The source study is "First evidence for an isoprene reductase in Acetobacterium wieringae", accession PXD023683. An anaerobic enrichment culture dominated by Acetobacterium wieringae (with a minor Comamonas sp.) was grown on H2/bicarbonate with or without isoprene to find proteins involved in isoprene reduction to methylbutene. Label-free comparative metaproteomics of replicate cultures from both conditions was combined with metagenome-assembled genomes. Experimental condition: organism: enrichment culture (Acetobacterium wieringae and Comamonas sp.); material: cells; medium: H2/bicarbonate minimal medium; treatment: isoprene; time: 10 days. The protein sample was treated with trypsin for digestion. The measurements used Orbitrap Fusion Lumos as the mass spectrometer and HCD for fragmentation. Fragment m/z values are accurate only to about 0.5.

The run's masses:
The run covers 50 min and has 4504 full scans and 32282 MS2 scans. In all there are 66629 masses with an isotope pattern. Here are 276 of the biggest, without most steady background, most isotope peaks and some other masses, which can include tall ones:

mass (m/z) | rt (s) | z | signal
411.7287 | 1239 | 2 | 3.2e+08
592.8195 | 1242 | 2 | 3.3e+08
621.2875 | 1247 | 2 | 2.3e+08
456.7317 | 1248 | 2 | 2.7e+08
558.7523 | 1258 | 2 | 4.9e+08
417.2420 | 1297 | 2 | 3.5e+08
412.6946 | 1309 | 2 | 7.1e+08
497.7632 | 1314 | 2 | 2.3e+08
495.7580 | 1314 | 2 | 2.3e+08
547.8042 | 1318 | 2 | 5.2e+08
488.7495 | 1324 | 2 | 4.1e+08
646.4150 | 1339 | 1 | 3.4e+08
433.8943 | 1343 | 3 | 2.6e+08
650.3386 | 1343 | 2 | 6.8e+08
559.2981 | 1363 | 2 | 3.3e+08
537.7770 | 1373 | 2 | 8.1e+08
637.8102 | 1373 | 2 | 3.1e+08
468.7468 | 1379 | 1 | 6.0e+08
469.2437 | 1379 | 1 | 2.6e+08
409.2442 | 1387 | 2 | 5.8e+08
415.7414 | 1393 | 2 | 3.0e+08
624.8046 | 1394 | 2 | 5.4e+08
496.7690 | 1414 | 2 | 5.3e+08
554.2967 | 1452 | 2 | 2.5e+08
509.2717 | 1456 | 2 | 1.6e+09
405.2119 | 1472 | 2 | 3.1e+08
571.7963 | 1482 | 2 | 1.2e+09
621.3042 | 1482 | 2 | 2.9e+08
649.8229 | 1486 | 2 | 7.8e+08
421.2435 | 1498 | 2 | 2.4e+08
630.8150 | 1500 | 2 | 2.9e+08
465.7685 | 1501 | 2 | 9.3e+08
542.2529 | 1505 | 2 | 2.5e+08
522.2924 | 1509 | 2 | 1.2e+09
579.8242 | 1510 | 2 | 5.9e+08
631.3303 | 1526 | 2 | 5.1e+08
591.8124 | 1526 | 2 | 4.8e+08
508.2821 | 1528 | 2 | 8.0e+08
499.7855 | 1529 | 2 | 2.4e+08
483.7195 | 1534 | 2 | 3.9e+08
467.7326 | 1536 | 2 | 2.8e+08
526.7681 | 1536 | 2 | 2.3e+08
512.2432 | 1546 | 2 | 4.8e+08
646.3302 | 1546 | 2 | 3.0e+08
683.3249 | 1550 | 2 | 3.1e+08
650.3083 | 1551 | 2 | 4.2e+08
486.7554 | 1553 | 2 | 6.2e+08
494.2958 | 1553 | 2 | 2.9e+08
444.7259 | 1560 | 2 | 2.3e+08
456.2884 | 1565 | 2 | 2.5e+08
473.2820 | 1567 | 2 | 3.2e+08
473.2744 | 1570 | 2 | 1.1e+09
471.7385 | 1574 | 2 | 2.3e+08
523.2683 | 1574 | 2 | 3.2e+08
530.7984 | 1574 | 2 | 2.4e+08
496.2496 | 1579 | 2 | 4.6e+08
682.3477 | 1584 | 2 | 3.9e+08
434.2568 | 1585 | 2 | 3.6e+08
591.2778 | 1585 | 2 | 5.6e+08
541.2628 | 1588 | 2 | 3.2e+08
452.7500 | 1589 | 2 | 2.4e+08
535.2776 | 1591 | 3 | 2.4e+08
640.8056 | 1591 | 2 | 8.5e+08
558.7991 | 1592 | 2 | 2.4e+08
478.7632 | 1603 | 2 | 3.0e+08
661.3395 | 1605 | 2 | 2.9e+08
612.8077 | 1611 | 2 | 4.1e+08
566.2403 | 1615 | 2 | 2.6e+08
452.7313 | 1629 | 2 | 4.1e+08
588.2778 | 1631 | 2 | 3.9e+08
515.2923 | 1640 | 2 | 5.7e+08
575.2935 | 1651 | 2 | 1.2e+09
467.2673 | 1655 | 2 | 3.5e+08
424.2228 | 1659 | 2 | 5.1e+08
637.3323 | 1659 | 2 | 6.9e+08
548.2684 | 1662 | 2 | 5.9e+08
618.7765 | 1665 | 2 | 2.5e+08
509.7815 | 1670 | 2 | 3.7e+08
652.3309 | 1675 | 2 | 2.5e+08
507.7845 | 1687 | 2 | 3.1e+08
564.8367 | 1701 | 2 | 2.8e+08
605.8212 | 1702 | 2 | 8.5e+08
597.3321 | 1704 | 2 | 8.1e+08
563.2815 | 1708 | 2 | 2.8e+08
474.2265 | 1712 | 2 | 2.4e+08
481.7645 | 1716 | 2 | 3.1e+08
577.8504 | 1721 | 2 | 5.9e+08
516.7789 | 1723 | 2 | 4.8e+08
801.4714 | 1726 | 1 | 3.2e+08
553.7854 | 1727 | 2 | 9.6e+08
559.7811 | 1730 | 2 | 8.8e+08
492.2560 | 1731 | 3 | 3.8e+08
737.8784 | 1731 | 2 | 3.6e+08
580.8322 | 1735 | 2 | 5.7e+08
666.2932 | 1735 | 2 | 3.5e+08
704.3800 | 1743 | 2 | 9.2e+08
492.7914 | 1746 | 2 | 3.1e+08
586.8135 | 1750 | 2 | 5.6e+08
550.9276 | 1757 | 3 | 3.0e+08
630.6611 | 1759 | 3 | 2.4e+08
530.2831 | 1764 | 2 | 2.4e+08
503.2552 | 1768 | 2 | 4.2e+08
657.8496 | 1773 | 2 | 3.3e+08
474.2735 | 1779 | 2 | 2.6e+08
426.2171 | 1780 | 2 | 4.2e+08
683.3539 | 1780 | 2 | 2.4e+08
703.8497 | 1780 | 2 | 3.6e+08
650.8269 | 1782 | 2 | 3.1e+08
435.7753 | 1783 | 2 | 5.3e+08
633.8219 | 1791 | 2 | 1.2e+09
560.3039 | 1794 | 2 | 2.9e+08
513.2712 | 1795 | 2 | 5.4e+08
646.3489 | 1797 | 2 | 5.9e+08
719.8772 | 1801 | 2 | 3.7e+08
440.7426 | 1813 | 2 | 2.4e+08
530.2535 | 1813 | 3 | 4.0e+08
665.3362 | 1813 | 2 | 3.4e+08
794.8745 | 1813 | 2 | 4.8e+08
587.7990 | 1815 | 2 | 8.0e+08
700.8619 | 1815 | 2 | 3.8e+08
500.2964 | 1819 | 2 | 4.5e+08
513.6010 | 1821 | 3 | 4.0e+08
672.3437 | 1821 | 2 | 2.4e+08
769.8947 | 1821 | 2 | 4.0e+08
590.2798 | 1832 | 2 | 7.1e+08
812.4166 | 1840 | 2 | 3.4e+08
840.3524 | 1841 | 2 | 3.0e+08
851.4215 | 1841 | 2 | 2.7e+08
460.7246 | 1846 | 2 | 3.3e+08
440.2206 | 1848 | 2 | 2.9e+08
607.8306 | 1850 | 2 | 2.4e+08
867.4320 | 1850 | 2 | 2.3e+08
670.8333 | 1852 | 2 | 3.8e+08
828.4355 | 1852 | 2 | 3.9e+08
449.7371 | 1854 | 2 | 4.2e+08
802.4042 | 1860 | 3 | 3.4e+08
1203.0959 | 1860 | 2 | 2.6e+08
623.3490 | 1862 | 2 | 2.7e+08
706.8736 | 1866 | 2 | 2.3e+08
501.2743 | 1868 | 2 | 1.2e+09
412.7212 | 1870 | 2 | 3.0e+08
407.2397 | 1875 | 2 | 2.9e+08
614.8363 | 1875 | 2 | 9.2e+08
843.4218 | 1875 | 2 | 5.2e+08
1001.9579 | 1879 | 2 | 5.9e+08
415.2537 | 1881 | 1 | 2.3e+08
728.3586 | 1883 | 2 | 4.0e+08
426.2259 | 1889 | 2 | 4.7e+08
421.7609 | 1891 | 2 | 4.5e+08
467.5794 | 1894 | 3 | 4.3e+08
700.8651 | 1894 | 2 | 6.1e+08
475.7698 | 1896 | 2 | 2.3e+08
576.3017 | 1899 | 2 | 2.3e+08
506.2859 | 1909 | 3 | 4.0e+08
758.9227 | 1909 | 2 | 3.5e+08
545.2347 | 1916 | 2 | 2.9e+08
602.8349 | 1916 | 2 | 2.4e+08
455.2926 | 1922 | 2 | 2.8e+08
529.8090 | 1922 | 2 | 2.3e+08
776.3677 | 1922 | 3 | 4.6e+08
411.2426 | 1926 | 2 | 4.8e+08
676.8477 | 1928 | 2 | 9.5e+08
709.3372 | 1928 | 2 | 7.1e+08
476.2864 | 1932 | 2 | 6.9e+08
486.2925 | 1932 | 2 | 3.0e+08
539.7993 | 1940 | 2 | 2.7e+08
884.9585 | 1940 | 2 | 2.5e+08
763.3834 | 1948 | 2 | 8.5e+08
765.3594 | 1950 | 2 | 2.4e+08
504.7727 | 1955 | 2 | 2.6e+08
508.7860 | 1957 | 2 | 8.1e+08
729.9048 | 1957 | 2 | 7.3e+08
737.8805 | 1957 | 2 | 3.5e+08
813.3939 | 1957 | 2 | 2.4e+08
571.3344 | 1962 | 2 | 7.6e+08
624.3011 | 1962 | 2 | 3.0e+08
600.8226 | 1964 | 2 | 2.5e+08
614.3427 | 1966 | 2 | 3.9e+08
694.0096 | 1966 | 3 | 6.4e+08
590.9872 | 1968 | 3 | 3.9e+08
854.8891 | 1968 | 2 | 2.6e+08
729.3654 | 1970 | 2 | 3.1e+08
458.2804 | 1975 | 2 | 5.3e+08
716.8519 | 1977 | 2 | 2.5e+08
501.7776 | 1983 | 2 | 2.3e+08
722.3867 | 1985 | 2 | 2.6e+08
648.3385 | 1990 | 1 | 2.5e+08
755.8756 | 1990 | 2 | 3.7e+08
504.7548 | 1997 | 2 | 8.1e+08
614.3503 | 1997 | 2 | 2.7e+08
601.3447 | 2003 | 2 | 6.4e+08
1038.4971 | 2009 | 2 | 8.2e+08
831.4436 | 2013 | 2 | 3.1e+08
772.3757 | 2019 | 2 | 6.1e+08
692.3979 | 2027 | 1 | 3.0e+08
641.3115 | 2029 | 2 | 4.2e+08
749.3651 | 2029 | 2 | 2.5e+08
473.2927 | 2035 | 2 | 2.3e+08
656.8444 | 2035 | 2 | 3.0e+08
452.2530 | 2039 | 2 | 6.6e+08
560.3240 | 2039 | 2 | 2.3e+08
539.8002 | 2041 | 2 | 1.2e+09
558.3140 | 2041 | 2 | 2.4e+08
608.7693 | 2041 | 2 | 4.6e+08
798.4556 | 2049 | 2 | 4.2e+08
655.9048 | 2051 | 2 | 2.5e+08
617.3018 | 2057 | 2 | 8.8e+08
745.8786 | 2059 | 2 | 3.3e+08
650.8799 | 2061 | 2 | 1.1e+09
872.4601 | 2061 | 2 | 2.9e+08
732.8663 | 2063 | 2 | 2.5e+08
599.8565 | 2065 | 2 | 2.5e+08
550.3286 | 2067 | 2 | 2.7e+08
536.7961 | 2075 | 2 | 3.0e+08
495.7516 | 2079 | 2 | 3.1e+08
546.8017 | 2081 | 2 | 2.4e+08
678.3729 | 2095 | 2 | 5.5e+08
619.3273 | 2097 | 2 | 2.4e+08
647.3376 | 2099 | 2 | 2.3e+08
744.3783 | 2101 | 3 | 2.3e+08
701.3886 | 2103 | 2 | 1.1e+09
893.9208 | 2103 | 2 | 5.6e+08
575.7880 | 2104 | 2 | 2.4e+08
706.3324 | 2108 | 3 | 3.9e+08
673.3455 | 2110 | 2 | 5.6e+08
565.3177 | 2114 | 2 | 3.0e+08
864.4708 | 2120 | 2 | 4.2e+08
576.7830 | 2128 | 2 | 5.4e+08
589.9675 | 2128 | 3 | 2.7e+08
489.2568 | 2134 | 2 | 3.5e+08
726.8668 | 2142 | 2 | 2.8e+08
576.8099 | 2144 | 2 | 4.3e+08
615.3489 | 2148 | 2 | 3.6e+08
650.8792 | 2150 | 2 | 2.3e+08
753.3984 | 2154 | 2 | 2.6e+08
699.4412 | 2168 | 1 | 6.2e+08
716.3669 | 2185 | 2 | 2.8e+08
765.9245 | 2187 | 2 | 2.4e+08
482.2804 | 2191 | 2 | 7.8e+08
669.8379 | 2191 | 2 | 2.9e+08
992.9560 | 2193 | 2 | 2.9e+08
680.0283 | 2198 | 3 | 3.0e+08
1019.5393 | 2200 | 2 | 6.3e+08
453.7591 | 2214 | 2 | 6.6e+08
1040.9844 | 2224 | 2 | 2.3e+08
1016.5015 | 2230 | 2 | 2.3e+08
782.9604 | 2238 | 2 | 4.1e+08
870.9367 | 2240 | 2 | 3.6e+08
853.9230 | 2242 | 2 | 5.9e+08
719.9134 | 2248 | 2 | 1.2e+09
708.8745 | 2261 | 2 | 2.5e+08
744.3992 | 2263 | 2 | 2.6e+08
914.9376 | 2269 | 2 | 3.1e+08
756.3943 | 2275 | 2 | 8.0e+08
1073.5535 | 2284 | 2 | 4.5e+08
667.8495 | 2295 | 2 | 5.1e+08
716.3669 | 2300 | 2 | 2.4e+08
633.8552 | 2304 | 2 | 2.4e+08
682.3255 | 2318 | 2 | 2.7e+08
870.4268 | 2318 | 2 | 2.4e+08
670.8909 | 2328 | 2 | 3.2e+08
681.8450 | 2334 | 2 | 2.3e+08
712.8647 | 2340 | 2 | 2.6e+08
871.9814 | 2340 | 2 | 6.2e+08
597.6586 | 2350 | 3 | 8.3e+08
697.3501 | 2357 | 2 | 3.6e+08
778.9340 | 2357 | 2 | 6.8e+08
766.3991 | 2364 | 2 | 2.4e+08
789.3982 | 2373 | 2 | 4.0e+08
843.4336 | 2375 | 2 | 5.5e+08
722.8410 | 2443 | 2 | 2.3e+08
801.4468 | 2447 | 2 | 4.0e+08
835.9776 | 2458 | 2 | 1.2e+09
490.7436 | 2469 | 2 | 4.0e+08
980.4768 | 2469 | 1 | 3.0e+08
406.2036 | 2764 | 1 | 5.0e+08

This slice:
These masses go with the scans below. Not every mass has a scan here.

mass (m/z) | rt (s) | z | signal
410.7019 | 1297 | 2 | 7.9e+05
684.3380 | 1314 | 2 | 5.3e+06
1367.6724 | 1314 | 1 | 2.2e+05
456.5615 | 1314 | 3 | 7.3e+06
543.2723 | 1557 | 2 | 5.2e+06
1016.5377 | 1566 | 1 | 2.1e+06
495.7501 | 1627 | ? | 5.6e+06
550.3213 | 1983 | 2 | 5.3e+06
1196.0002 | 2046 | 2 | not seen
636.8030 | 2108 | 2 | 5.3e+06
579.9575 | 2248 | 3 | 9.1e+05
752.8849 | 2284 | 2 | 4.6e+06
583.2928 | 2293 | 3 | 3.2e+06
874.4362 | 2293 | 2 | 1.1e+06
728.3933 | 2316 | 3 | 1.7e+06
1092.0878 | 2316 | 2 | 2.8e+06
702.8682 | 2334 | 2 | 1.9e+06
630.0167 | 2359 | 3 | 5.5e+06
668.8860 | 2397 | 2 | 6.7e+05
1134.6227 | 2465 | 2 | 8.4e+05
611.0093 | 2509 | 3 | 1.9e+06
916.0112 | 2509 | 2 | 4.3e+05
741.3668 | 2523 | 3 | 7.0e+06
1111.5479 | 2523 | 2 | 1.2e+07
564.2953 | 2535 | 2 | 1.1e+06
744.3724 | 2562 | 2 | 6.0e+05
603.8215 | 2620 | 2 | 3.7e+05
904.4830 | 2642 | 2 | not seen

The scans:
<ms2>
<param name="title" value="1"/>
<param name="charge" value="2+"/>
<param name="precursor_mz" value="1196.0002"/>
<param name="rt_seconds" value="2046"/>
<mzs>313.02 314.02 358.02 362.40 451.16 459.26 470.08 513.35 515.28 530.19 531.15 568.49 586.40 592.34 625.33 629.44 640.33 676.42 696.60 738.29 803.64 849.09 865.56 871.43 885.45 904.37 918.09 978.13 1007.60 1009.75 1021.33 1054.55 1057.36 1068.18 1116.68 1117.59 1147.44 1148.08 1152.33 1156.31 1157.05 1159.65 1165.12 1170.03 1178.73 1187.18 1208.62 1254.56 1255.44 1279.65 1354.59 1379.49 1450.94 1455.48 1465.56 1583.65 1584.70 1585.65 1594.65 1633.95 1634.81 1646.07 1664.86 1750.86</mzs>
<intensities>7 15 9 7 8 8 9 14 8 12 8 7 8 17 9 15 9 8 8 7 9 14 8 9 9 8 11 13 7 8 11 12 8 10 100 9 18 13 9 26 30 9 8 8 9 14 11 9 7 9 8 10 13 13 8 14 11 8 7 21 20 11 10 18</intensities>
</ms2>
Peak annotations: -
Peptide: none found

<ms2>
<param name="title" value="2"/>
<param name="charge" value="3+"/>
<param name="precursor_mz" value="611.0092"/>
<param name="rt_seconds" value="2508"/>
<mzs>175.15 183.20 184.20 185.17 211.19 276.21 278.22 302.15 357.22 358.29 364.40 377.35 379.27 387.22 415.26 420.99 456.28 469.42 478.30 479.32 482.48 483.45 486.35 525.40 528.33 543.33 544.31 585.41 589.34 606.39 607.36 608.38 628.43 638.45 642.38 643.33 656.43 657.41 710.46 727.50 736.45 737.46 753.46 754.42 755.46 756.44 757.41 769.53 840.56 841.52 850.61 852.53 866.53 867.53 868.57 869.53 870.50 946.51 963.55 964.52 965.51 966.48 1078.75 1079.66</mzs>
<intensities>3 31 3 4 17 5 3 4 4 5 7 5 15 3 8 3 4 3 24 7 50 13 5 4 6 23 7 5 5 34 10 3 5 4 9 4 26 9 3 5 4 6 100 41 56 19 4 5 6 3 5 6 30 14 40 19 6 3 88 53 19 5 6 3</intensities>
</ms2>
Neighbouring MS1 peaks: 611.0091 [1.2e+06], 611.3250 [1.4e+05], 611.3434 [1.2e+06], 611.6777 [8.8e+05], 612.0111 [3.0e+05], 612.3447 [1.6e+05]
Peak annotations: 175.15 y(1), 185.17 a(2), 278.22 y(2), 377.35 y(6)^2+, 379.27 y(3), 456.28 b(4), 478.30 y(4), 479.32 y(4) isotope, 482.48 y(8)^2+, 585.41 b(5), 589.34 y(5)-17, 606.39 y(5), 607.36 y(5) isotope, 642.38 b(6), 643.33 b(6) isotope, 753.46 y(6), 754.42 y(6) isotope, 755.46 b(7), 756.44 b(7) isotope, 866.53 y(7), 867.53 y(7) isotope, 868.57 b(8), 869.53 b(8) isotope, 946.51 y(8)-17, 963.55 y(8), 964.52 y(8) isotope, 1078.75 b(10), 1079.66 b(10) isotope
Peptide: VLKDEGLLPIFQVTCR (confident, 99%)

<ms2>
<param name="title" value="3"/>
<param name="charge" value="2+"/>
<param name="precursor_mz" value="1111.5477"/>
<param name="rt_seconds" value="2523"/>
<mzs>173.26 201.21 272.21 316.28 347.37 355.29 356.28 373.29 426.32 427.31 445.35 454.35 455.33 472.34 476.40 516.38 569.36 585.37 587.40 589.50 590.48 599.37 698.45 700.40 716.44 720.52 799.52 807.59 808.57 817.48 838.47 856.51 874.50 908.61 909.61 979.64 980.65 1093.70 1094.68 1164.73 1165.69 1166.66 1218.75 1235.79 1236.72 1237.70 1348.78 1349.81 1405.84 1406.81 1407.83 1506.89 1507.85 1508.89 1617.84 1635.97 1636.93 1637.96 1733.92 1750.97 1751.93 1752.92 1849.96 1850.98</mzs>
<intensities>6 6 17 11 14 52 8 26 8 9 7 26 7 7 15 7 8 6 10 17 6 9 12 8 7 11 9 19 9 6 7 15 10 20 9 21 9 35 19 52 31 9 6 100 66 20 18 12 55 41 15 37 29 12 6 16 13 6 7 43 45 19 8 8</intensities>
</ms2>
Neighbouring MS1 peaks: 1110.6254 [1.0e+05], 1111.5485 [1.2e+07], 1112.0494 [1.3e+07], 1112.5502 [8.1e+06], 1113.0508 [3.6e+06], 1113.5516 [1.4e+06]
Peak annotations: 173.26 b(2), 272.21 b(3), 347.37 y(3), 355.29 b(4)-18, 356.28 b(4)-18 isotope, 373.29 b(4), 454.35 b(5)-18, 472.34 b(5), 476.40 y(4), 569.36 b(6)-18, 587.40 b(6), 589.50 y(5), 590.48 y(5) isotope, 698.45 b(7)-18, 716.44 b(7), 720.52 y(6), 799.52 b(8)-18, 807.59 y(7), 808.57 y(7) isotope, 817.48 b(8), 856.51 b(9)-18, 874.50 b(9), 908.61 y(8), 909.61 y(8) isotope, 979.64 y(9), 980.65 y(9) isotope, 1093.70 y(10), 1094.68 y(10) isotope, 1164.73 y(11), 1165.69 y(11) isotope, 1218.75 y(12)-17, 1235.79 y(12), 1236.72 y(12) isotope, 1348.78 y(13), 1349.81 y(13) isotope, 1405.84 y(14), 1406.81 y(14) isotope, 1506.89 y(15), 1507.85 y(15) isotope, 1617.84 y(16)-18, 1635.97 y(16), 1636.93 y(16) isotope, 1733.92 y(17)-17, 1750.97 y(17), 1751.93 y(17) isotope, 1849.96 y(18), 1850.98 y(18) isotope
Peptide: DGVTVDETGIAANATSMLESLK (confident, 99%)

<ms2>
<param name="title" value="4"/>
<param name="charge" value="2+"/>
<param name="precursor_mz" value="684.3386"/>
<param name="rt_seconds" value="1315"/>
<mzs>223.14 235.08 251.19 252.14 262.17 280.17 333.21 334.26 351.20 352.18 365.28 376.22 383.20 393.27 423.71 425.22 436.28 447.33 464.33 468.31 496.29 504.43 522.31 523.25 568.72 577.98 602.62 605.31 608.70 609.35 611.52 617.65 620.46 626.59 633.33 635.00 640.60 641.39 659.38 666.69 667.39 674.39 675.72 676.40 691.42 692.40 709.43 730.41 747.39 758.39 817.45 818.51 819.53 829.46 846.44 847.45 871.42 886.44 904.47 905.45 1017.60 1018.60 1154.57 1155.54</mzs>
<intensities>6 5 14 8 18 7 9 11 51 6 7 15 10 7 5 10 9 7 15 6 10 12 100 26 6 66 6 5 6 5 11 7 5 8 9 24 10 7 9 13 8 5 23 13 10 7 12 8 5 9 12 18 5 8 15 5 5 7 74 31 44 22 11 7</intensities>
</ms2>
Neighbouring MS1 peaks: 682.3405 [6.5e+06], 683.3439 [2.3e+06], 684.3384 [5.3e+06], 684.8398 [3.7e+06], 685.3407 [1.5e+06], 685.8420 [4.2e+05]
Peak annotations: 262.17 y(2), 333.21 b(3)-18, 334.26 b(3)-17, 351.20 b(3), 352.18 b(3) isotope, 425.22 y(3), 436.28 a(4), 447.33 b(4)-17, 464.33 b(4), 522.31 y(4), 523.25 y(4) isotope, 577.98 y(10)^2+, 611.52 b(11)^2+, 620.46 b(6)-18, 635.00 y(11)^2+, 659.38 y(5), 675.72 parent-18^2+, 691.42 b(7)-18, 709.43 b(7), 730.41 y(6), 817.45 y(7), 818.51 a(8), 829.46 b(8)-17, 846.44 b(8), 847.45 b(8) isotope, 886.44 y(8)-18, 904.47 y(8), 905.45 y(8) isotope, 1017.60 y(9), 1018.60 y(9) isotope, 1154.57 y(10), 1155.54 y(10) isotope
Peptide: VNHLSSAHPYDK (confident, 99%)

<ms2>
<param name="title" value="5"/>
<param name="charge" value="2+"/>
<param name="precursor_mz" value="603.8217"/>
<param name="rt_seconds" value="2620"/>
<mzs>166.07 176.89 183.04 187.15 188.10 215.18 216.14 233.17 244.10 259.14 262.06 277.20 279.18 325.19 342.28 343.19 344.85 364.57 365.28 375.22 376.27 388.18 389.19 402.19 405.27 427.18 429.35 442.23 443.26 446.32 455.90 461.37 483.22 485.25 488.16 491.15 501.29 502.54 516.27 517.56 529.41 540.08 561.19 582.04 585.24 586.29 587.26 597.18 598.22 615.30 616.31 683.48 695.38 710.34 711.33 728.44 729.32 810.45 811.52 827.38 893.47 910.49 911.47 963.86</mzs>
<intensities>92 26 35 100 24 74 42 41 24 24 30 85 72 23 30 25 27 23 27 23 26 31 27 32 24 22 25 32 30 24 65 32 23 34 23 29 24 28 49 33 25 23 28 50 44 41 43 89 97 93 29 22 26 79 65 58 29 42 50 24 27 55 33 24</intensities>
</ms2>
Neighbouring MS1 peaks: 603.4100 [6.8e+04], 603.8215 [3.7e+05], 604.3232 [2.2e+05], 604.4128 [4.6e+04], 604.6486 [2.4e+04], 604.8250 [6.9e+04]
Peak annotations: 166.07 y(1), 279.18 y(2), 388.18 b(4), 516.27 b(5), 615.30 b(6), 616.31 b(6) isotope, 710.34 b(7)-18, 728.44 b(7), 729.32 b(7) isotope, 827.38 b(8), 910.49 b(9)-18, 911.47 b(9)-18 isotope
Peptide: NTGDQVLVTLF (confident, 99%)

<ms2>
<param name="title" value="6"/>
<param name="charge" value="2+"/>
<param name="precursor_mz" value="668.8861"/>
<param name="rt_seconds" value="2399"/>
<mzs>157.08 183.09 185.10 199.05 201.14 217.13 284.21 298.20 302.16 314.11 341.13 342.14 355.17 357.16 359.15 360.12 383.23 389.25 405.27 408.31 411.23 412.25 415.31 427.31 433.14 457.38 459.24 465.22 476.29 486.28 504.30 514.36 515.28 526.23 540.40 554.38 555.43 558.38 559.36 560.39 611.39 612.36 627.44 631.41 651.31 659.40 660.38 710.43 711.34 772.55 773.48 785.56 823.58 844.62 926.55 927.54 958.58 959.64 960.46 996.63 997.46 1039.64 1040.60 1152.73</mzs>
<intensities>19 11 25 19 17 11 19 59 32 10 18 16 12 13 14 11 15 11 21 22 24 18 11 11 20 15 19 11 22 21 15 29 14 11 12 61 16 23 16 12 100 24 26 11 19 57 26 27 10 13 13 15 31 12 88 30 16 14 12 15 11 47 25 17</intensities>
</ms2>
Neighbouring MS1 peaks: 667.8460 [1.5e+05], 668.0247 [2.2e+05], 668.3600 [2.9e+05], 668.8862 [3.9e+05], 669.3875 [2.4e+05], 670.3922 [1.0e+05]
Peak annotations: 157.08 a(2), 185.10 b(2), 298.20 b(3), 383.23 a(4), 411.23 b(4), 457.38 y(5), 486.28 a(5), 514.36 b(5), 554.38 y(6), 555.43 y(6) isotope, 611.39 y(7), 612.36 y(7) isotope, 627.44 b(6), 659.40 parent-18^2+, 710.43 y(8), 711.34 y(8) isotope, 823.58 y(9), 926.55 y(10), 927.54 y(10) isotope, 1039.64 y(11), 1040.60 y(11) isotope, 1152.73 y(12)
Peptide: SPIICLVGPPGVGK (confident, 99%)

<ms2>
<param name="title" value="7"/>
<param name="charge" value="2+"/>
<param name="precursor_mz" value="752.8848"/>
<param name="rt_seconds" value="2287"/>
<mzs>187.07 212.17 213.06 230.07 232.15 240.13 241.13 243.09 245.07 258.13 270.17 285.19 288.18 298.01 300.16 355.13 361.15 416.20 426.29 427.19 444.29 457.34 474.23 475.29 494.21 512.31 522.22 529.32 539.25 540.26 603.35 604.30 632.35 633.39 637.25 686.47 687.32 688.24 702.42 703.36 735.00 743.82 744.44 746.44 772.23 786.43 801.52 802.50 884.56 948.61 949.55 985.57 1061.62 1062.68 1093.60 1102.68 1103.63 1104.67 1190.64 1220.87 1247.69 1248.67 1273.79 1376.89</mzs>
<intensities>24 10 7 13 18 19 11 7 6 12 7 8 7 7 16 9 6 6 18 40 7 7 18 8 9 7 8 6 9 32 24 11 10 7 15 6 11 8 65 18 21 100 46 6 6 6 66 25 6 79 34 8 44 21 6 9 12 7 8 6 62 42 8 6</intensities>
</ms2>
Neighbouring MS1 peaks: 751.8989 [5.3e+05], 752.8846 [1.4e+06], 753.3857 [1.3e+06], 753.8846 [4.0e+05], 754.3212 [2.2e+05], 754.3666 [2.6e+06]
Peak annotations: 230.07 a(2), 232.15 y(2), 240.13 b(2)-18, 258.13 b(2), 298.01 b(3)-17, 361.15 y(3), 416.20 a(4), 426.29 b(4)-18, 427.19 b(4)-17, 444.29 b(4), 457.34 y(4)-17, 474.23 y(4), 529.32 a(5), 539.25 b(5)-18, 540.26 b(5)-17, 603.35 y(5), 604.30 y(5) isotope, 686.47 b(6)-18, 687.32 b(6)-17, 702.42 y(6), 703.36 y(6) isotope, 743.82 parent-18^2+, 786.43 b(7)-17, 801.52 y(7), 802.50 y(7) isotope, 884.56 b(8)-18, 948.61 y(8), 949.55 y(8) isotope, 1061.62 y(9), 1062.68 y(9) isotope, 1190.64 y(10), 1247.69 y(11), 1248.67 y(11) isotope, 1273.79 b(11)
Peptide: QEGELFVVELEGR (confident, 99%)

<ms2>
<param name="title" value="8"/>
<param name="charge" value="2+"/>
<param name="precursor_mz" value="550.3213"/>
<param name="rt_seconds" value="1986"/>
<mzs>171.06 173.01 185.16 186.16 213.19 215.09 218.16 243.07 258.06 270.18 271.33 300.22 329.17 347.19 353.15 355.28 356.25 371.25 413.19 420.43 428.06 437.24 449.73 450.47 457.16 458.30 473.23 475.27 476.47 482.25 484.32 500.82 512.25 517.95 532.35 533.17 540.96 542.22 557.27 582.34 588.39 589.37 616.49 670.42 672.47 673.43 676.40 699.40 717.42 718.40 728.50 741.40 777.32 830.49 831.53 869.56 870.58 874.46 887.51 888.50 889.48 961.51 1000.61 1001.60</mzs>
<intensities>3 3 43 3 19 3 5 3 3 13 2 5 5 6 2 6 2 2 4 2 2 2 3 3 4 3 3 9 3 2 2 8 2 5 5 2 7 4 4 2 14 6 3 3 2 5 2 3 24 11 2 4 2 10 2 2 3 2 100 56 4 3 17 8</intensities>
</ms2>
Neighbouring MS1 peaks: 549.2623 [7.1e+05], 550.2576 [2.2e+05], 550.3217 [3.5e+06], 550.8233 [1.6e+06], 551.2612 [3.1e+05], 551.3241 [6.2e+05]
Peak annotations: 185.16 a(2), 213.19 b(2), 218.16 y(2), 270.18 b(3), 329.17 y(3)-18, 347.19 y(3), 355.28 a(4), 475.27 y(4), 476.47 y(4) isotope, 484.32 a(5), 500.82 y(9)^2+, 512.25 b(5), 588.39 y(5), 589.37 y(5) isotope, 699.40 y(6)-18, 717.42 y(6), 718.40 y(6) isotope, 830.49 y(7), 831.53 y(7) isotope, 869.56 y(8)-18, 870.58 y(8)-17, 887.51 y(8), 888.50 y(8) isotope, 1000.61 y(9), 1001.60 y(9) isotope
Peptide: VLGLEIQEAK (confident, 99%)

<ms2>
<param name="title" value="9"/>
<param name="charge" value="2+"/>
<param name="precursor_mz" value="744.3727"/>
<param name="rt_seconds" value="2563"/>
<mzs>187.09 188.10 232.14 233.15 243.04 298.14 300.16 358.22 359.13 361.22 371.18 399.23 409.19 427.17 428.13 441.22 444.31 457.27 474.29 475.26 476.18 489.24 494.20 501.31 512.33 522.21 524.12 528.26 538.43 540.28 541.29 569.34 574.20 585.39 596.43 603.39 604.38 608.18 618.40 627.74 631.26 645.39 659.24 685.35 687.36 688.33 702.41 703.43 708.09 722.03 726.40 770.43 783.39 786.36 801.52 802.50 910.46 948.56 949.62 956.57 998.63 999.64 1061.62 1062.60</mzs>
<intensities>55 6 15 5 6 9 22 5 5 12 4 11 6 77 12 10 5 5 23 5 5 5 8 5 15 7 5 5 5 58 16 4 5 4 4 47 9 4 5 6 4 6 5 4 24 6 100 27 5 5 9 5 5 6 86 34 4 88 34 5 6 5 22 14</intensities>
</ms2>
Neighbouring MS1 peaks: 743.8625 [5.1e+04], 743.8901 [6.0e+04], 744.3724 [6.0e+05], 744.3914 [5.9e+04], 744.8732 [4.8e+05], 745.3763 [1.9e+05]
Against scan 7, the neutral mass is about 17.02 Da lighter. Recurring here: scan 7's y(2), y(3), y(4), y(5), y(6), y(7), y(8) and y(9). Shifted by that mass: scan 7's b(4) to 427.17.
Peak annotations: 232.14 y(2), 298.14 b(3), 361.22 y(3), 399.23 a(4), 409.19 b(4)-18, 427.17 b(4), 428.13 b(4) isotope, 457.27 y(4)-17, 474.29 y(4), 475.26 y(4) isotope, 512.33 a(5), 522.21 b(5)-18, 540.28 b(5), 541.29 b(5) isotope, 585.39 y(5)-18, 603.39 y(5), 604.38 y(5) isotope, 685.35 y(6)-17, 687.36 b(6), 688.33 b(6) isotope, 702.41 y(6), 703.43 y(6) isotope, 783.39 y(7)-18, 786.36 b(7), 801.52 y(7), 802.50 y(7) isotope, 948.56 y(8), 949.62 y(8) isotope, 1061.62 y(9), 1062.60 y(9) isotope
Peptide: [-17.0265]-QEGELFVVELEGR (confident, 99%)

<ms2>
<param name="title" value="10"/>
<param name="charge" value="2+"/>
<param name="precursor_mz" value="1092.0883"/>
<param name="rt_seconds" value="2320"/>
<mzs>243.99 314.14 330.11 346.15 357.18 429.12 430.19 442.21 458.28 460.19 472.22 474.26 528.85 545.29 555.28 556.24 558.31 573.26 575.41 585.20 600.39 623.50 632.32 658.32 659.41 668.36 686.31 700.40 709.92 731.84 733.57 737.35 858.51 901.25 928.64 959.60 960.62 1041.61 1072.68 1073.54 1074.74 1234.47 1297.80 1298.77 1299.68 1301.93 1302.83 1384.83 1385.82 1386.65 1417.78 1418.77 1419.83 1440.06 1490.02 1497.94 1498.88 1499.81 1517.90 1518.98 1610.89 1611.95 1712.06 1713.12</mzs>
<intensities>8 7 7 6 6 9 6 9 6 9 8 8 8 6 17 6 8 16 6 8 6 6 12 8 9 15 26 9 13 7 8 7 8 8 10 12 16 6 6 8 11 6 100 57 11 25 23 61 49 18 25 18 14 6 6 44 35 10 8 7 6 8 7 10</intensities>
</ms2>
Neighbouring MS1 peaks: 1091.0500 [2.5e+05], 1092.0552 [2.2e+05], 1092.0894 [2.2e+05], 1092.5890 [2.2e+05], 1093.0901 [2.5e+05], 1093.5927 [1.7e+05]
Peak annotations: 357.18 b(3), 472.22 b(4), 545.29 a(5), 555.28 b(5)-18, 558.31 y(5)-17, 573.26 b(5), 575.41 y(5), 632.32 y(6), 658.32 a(6), 668.36 b(6)-18, 686.31 b(6), 959.60 y(9), 1072.68 y(10), 1297.80 y(12), 1298.77 y(12) isotope, 1384.83 y(13), 1385.82 y(13) isotope, 1497.94 y(14), 1498.88 y(14) isotope, 1610.89 y(15), 1712.06 y(16)
Peptide: IDQDTIISPQLTLLGQQGSR (confident, 99%)

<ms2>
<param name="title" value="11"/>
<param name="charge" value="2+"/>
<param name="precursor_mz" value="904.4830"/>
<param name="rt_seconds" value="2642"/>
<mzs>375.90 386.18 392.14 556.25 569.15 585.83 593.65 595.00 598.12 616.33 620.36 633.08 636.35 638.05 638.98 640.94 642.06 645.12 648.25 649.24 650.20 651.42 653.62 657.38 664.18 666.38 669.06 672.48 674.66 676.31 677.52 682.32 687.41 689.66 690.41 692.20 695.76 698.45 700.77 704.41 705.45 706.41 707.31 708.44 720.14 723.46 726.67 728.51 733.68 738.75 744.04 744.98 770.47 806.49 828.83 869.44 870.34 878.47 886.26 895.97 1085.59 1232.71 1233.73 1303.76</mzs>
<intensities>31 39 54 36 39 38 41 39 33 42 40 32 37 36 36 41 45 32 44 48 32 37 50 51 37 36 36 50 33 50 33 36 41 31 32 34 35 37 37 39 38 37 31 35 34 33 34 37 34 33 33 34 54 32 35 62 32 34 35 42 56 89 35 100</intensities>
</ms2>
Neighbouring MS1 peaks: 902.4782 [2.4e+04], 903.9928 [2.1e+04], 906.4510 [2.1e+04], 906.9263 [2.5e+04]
Peak annotations: 386.18 y(3), 392.14 b(3), 556.25 y(5), 657.38 y(6), 723.46 b(6), 770.47 y(7), 869.44 y(8), 870.34 y(8) isotope, 1085.59 y(10), 1232.71 y(11), 1233.73 y(11) isotope, 1303.76 y(12)
Peptide: LDYLAFTDVLTGLPNR (confident, 99%)

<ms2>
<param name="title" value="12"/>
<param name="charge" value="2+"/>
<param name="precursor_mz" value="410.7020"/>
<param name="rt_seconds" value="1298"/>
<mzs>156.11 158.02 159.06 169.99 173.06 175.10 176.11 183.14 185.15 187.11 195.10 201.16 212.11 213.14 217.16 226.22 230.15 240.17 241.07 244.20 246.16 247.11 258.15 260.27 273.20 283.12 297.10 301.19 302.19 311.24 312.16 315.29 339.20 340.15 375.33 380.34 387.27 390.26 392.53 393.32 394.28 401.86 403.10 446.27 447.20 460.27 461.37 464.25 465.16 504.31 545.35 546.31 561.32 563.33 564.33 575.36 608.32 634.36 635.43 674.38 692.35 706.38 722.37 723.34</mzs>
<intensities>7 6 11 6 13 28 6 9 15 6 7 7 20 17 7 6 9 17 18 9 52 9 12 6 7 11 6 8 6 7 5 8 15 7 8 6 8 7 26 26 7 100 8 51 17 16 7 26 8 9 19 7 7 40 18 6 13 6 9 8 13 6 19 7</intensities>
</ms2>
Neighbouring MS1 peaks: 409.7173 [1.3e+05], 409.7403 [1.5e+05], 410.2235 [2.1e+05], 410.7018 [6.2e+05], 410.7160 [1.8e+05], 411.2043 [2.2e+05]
Peak annotations: -
Peptide: unidentified

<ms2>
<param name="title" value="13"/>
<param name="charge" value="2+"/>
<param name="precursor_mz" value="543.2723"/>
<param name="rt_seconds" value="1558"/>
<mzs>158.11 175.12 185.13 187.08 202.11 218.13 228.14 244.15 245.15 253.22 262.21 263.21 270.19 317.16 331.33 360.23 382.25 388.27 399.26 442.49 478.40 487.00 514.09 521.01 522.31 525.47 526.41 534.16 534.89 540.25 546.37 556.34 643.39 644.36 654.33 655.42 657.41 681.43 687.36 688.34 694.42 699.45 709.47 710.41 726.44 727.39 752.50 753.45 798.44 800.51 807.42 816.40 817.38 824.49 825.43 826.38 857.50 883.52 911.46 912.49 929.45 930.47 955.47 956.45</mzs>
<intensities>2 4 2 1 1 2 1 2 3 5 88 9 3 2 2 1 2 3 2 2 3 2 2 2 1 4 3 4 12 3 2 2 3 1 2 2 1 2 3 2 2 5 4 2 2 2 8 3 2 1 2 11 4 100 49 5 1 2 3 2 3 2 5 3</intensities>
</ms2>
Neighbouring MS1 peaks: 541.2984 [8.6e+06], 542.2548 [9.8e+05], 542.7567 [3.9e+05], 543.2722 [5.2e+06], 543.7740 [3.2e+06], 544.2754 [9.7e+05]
Peak annotations: 175.12 y(1), 245.15 y(2)-17, 253.22 b(2)-17, 262.21 y(2), 270.19 b(2), 382.25 b(3)-17, 540.25 y(4), 546.37 b(4), 687.36 y(5), 688.34 y(5) isotope, 709.47 b(5), 710.41 b(5) isotope, 807.42 b(6)-17, 816.40 y(6), 817.38 y(6) isotope, 824.49 b(6), 825.43 b(6) isotope, 883.52 a(7), 911.46 b(7), 912.49 b(7) isotope, 955.47 y(7)-17, 956.45 y(7)-17 isotope
Peptide: IREFYDSR (confident, 99%)

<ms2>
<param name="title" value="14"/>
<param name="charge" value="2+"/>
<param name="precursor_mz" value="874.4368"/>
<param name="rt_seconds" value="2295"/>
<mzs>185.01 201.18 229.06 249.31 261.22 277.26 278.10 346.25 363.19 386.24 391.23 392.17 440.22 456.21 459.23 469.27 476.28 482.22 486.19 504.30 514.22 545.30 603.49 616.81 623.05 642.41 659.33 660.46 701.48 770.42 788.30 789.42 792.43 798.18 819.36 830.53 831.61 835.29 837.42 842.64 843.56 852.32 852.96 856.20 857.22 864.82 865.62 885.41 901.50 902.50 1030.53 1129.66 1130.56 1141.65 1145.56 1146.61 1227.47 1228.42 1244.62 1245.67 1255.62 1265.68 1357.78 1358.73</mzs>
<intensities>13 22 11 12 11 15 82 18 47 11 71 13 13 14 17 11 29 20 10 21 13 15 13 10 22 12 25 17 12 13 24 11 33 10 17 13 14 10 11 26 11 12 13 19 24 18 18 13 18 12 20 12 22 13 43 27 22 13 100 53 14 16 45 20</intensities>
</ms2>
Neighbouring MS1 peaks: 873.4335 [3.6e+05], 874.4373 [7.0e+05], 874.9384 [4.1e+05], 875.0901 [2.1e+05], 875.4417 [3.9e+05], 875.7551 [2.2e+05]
Peak annotations: 261.22 y(2), 278.10 b(3), 363.19 a(4), 391.23 b(4), 392.17 b(4) isotope, 476.28 a(5), 504.30 b(5), 545.30 y(4), 603.49 b(6), 623.05 y(10)^2+, 659.33 y(5), 770.42 y(6)-18, 788.30 y(6), 789.42 y(6) isotope, 792.43 b(14)-18^2+, 901.50 y(7), 902.50 y(7) isotope, 1030.53 y(8), 1145.56 y(9), 1146.61 y(9) isotope, 1244.62 y(10), 1245.67 y(10) isotope, 1357.78 y(11), 1358.73 y(11) isotope
Peptide: GGYLIVDELENHFNK (confident, 99%)

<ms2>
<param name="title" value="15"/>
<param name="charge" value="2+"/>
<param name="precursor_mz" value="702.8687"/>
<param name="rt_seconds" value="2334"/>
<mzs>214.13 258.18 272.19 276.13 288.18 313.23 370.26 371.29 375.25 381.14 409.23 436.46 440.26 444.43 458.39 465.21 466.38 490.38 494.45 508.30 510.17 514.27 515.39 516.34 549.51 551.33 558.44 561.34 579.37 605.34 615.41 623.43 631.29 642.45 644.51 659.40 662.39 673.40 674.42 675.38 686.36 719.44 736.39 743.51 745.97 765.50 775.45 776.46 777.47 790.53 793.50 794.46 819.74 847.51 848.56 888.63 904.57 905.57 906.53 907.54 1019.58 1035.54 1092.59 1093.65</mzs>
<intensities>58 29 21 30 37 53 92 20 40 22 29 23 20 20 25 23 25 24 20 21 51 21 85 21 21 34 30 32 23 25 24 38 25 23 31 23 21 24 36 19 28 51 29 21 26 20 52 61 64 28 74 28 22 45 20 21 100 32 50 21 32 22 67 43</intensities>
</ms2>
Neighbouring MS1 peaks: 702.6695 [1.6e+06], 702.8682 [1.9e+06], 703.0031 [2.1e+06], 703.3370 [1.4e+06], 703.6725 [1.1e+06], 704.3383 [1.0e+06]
Peak annotations: 214.13 b(2), 313.23 b(3), 370.26 b(4), 371.29 b(4) isotope, 515.39 y(5), 516.34 y(5) isotope, 558.44 b(6), 615.41 b(7), 662.39 y(6), 686.36 b(8), 719.44 y(7), 743.51 b(9), 790.53 y(8), 847.51 y(9), 848.56 y(9) isotope, 904.57 y(10), 905.57 y(10) isotope, 1035.54 y(11), 1092.59 y(12), 1093.65 y(12) isotope
Peptide: [+43.0058]-GIVGMGGAGFPTAVK (fairly confident, 85%)

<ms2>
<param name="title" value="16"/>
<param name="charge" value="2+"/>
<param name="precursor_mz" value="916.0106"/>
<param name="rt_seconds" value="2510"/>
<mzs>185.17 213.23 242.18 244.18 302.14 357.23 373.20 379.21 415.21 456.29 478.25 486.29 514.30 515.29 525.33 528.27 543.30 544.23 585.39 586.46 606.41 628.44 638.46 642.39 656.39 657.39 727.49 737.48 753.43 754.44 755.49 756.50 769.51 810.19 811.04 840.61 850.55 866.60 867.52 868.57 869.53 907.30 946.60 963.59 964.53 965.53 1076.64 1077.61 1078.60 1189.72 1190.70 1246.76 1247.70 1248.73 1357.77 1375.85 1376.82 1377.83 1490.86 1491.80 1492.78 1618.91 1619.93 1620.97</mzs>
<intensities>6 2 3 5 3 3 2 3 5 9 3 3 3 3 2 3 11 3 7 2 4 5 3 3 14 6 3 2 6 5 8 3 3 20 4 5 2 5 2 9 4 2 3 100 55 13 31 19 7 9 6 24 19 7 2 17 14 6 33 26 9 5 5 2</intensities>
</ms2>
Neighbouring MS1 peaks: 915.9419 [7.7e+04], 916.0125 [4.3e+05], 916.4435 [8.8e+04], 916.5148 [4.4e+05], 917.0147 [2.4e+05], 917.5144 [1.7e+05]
Same neutral mass as scan 2, in a different charge state and at about the same time. Shared peaks include that scan's b(6), b(7), b(8), y(3), y(4), y(5), y(6) and y(8).
Peak annotations: 185.17 a(2), 213.23 b(2), 379.21 y(3), 456.29 b(4), 478.25 y(4), 585.39 b(5), 586.46 b(5) isotope, 606.41 y(5), 642.39 b(6), 727.49 a(7), 737.48 b(7)-18, 753.43 y(6), 755.49 b(7), 756.50 b(7) isotope, 810.19 y(14)^2+, 840.61 a(8), 850.55 b(8)-18, 868.57 b(8), 869.53 b(8) isotope, 946.60 y(8)-17, 963.59 y(8), 964.53 y(8) isotope, 1076.64 y(9), 1077.61 y(9) isotope, 1189.72 y(10), 1190.70 y(10) isotope, 1246.76 y(11), 1247.70 y(11) isotope, 1357.77 y(12)-18, 1375.85 y(12), 1376.82 y(12) isotope, 1490.86 y(13), 1491.80 y(13) isotope, 1618.91 y(14), 1619.93 y(14) isotope
Peptide: VLKDEGLLPIFQVTCR (confident, 99%)

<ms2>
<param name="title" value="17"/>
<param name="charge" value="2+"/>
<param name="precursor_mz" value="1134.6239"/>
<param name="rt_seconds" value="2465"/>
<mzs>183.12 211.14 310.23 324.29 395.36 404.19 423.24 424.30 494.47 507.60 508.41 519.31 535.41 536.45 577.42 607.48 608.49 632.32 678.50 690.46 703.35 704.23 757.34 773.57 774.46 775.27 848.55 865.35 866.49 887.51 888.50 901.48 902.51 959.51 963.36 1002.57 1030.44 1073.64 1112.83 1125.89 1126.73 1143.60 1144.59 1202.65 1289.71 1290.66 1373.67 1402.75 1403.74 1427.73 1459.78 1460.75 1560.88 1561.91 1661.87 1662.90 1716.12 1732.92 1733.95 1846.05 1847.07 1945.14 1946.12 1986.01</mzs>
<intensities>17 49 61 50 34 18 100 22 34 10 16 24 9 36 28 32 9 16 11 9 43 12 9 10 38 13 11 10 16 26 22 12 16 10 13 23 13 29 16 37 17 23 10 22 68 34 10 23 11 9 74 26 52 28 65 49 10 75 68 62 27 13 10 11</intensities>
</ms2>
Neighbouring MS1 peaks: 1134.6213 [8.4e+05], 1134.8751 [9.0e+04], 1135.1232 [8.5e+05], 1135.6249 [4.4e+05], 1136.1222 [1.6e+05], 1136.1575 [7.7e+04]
Peak annotations: 183.12 a(2), 211.14 b(2), 324.29 b(3), 395.36 a(4), 404.19 y(4), 423.24 b(4), 424.30 b(4) isotope, 508.41 a(5), 519.31 y(5), 536.45 b(5), 607.48 b(6), 608.49 b(6) isotope, 632.32 y(6), 690.46 b(7)-18, 703.35 y(7), 704.23 y(7) isotope, 757.34 y(8)-17, 774.46 y(8), 775.27 y(8) isotope, 848.55 b(9)-18, 866.49 b(9), 887.51 y(9), 1002.57 y(10), 1073.64 y(11), 1125.89 parent-18^2+, 1202.65 y(12), 1289.71 y(13), 1290.66 y(13) isotope, 1402.75 y(14), 1403.74 y(14) isotope, 1459.78 y(15), 1460.75 y(15) isotope, 1560.88 y(16), 1561.91 y(16) isotope, 1661.87 y(17), 1662.90 y(17) isotope, 1732.92 y(18), 1733.95 y(18) isotope, 1846.05 y(19), 1945.14 y(20), 1946.12 y(20) isotope
Peptide: IPIVIATTGLSEADLAAIDEGAK (confident, 99%)

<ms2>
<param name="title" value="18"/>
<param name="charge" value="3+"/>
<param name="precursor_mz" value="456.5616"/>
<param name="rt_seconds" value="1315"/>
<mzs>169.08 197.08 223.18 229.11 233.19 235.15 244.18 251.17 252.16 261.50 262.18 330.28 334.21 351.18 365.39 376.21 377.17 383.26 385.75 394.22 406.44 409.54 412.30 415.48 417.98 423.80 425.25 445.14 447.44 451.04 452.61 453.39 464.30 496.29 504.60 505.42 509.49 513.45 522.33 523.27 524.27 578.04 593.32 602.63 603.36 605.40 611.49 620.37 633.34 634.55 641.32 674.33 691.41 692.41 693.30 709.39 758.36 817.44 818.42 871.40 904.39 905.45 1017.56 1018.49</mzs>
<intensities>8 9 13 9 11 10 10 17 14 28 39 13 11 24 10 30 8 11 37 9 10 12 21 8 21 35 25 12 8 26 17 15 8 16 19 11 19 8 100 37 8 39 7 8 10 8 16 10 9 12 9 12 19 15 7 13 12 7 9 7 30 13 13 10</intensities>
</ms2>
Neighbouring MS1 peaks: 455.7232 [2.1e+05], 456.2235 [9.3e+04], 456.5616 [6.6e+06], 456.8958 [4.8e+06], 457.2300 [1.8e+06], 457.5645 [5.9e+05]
Same neutral mass as scan 4, in a different charge state and at about the same time. The peaks in common include that scan's b(11)^2+, y(2), y(3), y(4), y(7), y(8), y(9) and y(10)^2+.
Peak annotations: 197.08 b(2)-17, 244.18 y(2)-18 or y(6)^3+, 262.18 y(2), 330.28 y(5)^2+, 351.18 b(3), 385.75 y(10)^3+, 409.54 y(7)^2+, 423.80 b(8)^2+, 425.25 y(3), 464.30 b(4), 509.49 y(9)^2+, 522.33 y(4), 523.27 y(4) isotope, 578.04 y(10)^2+, 611.49 b(11)^2+, 620.37 b(6)-18, 641.32 y(5)-18, 691.41 b(7)-18, 709.39 b(7), 817.44 y(7), 904.39 y(8), 905.45 y(8) isotope, 1017.56 y(9), 1018.49 y(9) isotope
Peptide: VNHLSSAHPYDK (confident, 99%)

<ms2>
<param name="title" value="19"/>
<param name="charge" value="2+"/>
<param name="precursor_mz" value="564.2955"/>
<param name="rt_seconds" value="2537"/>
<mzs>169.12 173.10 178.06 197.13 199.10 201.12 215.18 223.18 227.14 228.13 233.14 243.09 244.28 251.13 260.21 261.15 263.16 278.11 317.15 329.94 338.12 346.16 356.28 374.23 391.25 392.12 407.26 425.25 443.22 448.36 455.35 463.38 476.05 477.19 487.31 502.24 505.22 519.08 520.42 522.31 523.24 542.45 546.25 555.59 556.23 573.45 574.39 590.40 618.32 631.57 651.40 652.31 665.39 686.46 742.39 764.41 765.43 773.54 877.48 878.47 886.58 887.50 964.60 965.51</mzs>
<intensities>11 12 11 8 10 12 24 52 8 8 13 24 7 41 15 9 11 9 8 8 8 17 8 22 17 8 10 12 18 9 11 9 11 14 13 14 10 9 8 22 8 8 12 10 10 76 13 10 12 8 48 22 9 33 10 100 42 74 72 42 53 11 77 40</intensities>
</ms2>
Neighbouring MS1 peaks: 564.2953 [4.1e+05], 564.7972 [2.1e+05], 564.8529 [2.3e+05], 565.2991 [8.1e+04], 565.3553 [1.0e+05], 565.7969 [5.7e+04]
Peak annotations: 223.18 a(2), 233.14 b(2)-18, 251.13 b(2), 260.21 y(2), 317.15 y(5)-18^2+, 346.16 b(3)-18, 374.23 y(3)-17, 391.25 y(3), 477.19 b(4), 505.22 y(4)-17, 522.31 y(4), 523.24 y(4) isotope, 555.59 parent-18^2+, 651.40 y(5), 652.31 y(5) isotope, 764.41 y(6), 765.43 y(6) isotope, 877.48 y(7), 878.47 y(7) isotope, 964.60 y(8), 965.51 y(8) isotope
Peptide: YSILEMMLK (confident, 99%)

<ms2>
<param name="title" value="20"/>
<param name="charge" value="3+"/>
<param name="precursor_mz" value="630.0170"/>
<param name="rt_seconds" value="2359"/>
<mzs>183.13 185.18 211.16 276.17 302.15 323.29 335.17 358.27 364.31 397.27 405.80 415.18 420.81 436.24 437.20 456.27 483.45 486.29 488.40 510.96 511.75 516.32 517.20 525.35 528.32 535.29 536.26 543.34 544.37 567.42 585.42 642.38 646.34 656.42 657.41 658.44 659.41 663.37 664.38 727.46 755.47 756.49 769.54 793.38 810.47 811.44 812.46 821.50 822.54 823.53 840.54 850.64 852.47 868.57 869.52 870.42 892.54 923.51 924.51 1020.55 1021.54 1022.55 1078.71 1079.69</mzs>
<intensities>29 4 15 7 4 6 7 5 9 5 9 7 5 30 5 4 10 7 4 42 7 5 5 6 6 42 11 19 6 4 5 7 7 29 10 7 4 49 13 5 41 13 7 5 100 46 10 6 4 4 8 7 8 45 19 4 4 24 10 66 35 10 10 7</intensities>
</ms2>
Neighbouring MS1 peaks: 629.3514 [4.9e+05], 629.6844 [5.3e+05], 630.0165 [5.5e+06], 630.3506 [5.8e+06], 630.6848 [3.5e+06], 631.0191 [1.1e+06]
Against scan 16, this peptide measures about 57.02 Da heavier. The peaks in common include scan 16's b(4), b(5), b(6), b(7) and b(8). Moved by the same mass: scan 16's y(3) to 436.24, y(4) to 535.29, y(5) to 663.37, y(6) to 810.47, y(8) to 1020.55.
Peak annotations: 185.18 a(2), 323.29 b(3)-18, 335.17 y(2), 405.80 y(6)^2+, 436.24 y(3), 437.20 y(3) isotope, 456.27 b(4), 483.45 b(9)^2+, 510.96 y(8)^2+, 535.29 y(4), 536.26 y(4) isotope, 585.42 b(5), 642.38 b(6), 646.34 y(5)-17, 663.37 y(5), 664.38 y(5) isotope, 755.47 b(7), 756.49 b(7) isotope, 793.38 y(6)-17, 810.47 y(6), 811.44 y(6) isotope, 850.64 b(8)-18, 868.57 b(8), 869.52 b(8) isotope, 923.51 y(7), 924.51 y(7) isotope, 1020.55 y(8), 1021.54 y(8) isotope, 1078.71 b(10), 1079.69 b(10) isotope
Peptide: VLKDEGLLPIFQVTC[+57.0215]R (confident, 99%)

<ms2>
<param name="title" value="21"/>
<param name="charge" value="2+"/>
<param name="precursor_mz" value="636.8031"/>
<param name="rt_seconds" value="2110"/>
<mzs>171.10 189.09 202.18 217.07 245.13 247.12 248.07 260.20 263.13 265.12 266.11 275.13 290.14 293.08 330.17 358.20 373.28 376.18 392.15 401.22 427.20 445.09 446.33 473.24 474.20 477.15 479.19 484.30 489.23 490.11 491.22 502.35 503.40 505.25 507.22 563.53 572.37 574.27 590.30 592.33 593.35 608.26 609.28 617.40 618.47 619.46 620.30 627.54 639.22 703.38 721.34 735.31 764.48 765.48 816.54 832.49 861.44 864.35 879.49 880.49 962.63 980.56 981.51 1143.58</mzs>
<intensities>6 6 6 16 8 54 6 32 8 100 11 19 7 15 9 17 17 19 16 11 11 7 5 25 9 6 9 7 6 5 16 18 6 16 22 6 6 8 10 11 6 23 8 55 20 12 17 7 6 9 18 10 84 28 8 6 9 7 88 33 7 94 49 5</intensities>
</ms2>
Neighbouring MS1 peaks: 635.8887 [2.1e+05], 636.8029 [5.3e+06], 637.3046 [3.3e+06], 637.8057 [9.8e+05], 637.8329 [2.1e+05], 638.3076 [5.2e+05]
Peak annotations: 260.20 y(2), 265.12 a(2), 275.13 b(2)-18, 293.08 b(2), 373.28 y(3), 376.18 b(3)-18, 484.30 y(4)-18, 491.22 b(4)-18, 502.35 y(4), 503.40 y(4) isotope, 572.37 y(9)^2+, 617.40 y(5), 618.47 y(5) isotope, 639.22 b(5)-17, 764.48 y(6), 765.48 y(6) isotope, 861.44 y(7)-18, 879.49 y(7), 880.49 y(7) isotope, 962.63 y(8)-18, 980.56 y(8), 981.51 y(8) isotope, 1143.58 y(9)
Peptide: EYTDFDEIIK (confident, 99%)

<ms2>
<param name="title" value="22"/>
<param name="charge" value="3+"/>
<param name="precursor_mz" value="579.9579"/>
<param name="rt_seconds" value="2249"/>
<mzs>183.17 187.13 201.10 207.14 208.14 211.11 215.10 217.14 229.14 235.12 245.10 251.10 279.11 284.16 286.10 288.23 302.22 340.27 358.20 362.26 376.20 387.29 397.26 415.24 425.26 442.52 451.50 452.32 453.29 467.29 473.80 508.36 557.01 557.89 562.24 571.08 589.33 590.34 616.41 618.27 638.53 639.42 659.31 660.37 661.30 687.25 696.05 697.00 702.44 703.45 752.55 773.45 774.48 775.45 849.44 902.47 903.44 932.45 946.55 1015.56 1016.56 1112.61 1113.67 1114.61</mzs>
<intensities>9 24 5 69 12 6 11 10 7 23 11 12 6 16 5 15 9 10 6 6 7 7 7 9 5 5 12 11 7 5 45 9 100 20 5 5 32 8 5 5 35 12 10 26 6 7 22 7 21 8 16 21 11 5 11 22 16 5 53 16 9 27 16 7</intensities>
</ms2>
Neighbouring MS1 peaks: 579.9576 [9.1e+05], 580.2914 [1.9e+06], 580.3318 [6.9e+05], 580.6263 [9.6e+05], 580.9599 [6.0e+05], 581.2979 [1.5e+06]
Peak annotations: 207.14 a(2), 217.14 b(2)-18, 235.12 b(2), 387.29 y(6)^2+, 508.36 y(8)^2+, 557.01 y(9)^2+, 589.33 y(4), 590.34 y(4) isotope, 638.53 y(10)^2+, 660.37 y(5), 661.30 y(5) isotope, 696.05 y(11)^2+, 752.55 y(12)^2+, 773.45 y(6), 774.48 y(6) isotope, 902.47 y(7), 903.44 y(7) isotope, 1015.56 y(8), 1016.56 y(8) isotope, 1112.61 y(9), 1113.67 y(9) isotope
Peptide: SFIDYPLEIAHNYR (confident, 99%)

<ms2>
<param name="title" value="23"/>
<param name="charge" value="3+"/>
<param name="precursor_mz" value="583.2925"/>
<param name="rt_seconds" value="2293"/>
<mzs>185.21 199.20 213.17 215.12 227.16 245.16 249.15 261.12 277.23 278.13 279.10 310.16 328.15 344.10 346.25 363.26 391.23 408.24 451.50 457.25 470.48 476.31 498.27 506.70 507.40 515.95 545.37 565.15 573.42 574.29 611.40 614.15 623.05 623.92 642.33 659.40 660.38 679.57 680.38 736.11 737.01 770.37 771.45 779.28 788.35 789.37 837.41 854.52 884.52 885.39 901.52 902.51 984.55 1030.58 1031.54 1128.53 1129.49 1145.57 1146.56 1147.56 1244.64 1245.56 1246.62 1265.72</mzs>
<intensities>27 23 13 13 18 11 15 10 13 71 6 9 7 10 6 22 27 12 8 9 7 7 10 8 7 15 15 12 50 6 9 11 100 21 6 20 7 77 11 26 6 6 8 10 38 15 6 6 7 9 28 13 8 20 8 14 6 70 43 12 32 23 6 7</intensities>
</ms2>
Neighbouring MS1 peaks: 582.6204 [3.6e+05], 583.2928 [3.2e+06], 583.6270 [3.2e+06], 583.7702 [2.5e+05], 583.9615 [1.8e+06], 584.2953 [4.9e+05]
Same neutral mass as scan 14, in a different charge state and at about the same time. Recurring here: that scan's y(4), y(5), y(6), y(7), y(8), y(9), y(10) and y(10)^2+.
Peak annotations: 261.12 y(2), 278.13 b(3), 363.26 a(4), 391.23 b(4), 408.24 y(3), 451.50 y(7)^2+, 476.31 a(5), 506.70 y(8)-18^2+, 515.95 y(8)^2+, 545.37 y(4), 573.42 y(9)^2+, 623.05 y(10)^2+, 642.33 y(5)-17, 659.40 y(5), 660.38 y(5) isotope, 679.57 y(11)^2+, 736.11 y(12)^2+, 770.37 y(6)-18, 771.45 y(6)-17, 788.35 y(6), 789.37 y(6) isotope, 884.52 y(7)-17, 901.52 y(7), 902.51 y(7) isotope, 1030.58 y(8), 1031.54 y(8) isotope, 1128.53 y(9)-17, 1129.49 y(9)-17 isotope, 1145.57 y(9), 1146.56 y(9) isotope, 1244.64 y(10), 1245.56 y(10) isotope
Peptide: GGYLIVDELENHFNK (confident, 99%)

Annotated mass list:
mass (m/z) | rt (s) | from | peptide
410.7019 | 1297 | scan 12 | unassigned
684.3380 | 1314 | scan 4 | VNHLSSAHPYDK
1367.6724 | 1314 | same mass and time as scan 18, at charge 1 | VNHLSSAHPYDK
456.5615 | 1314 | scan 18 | VNHLSSAHPYDK
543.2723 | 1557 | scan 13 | IREFYDSR
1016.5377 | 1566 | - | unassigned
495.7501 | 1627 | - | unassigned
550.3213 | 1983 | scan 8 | VLGLEIQEAK
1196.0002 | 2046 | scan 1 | unassigned
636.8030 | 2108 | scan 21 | EYTDFDEIIK
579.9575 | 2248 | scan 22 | SFIDYPLEIAHNYR
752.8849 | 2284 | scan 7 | QEGELFVVELEGR
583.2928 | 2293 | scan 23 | GGYLIVDELENHFNK
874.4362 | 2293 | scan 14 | GGYLIVDELENHFNK
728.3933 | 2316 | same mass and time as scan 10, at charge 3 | IDQDTIISPQLTLLGQQGSR
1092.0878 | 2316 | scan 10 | IDQDTIISPQLTLLGQQGSR
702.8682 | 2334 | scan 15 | [+43.0058]-GIVGMGGAGFPTAVK
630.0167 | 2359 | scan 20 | VLKDEGLLPIFQVTC[+57.0215]R
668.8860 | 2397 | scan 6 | SPIICLVGPPGVGK
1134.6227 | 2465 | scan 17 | IPIVIATTGLSEADLAAIDEGAK
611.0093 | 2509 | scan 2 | VLKDEGLLPIFQVTCR
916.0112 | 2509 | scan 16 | VLKDEGLLPIFQVTCR
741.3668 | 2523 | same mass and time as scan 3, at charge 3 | DGVTVDETGIAANATSMLESLK
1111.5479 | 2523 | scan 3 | DGVTVDETGIAANATSMLESLK
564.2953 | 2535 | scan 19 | YSILEMMLK
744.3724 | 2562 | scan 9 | [-17.0265]-QEGELFVVELEGR
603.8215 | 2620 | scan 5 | NTGDQVLVTLF
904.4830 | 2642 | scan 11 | LDYLAFTDVLTGLPNR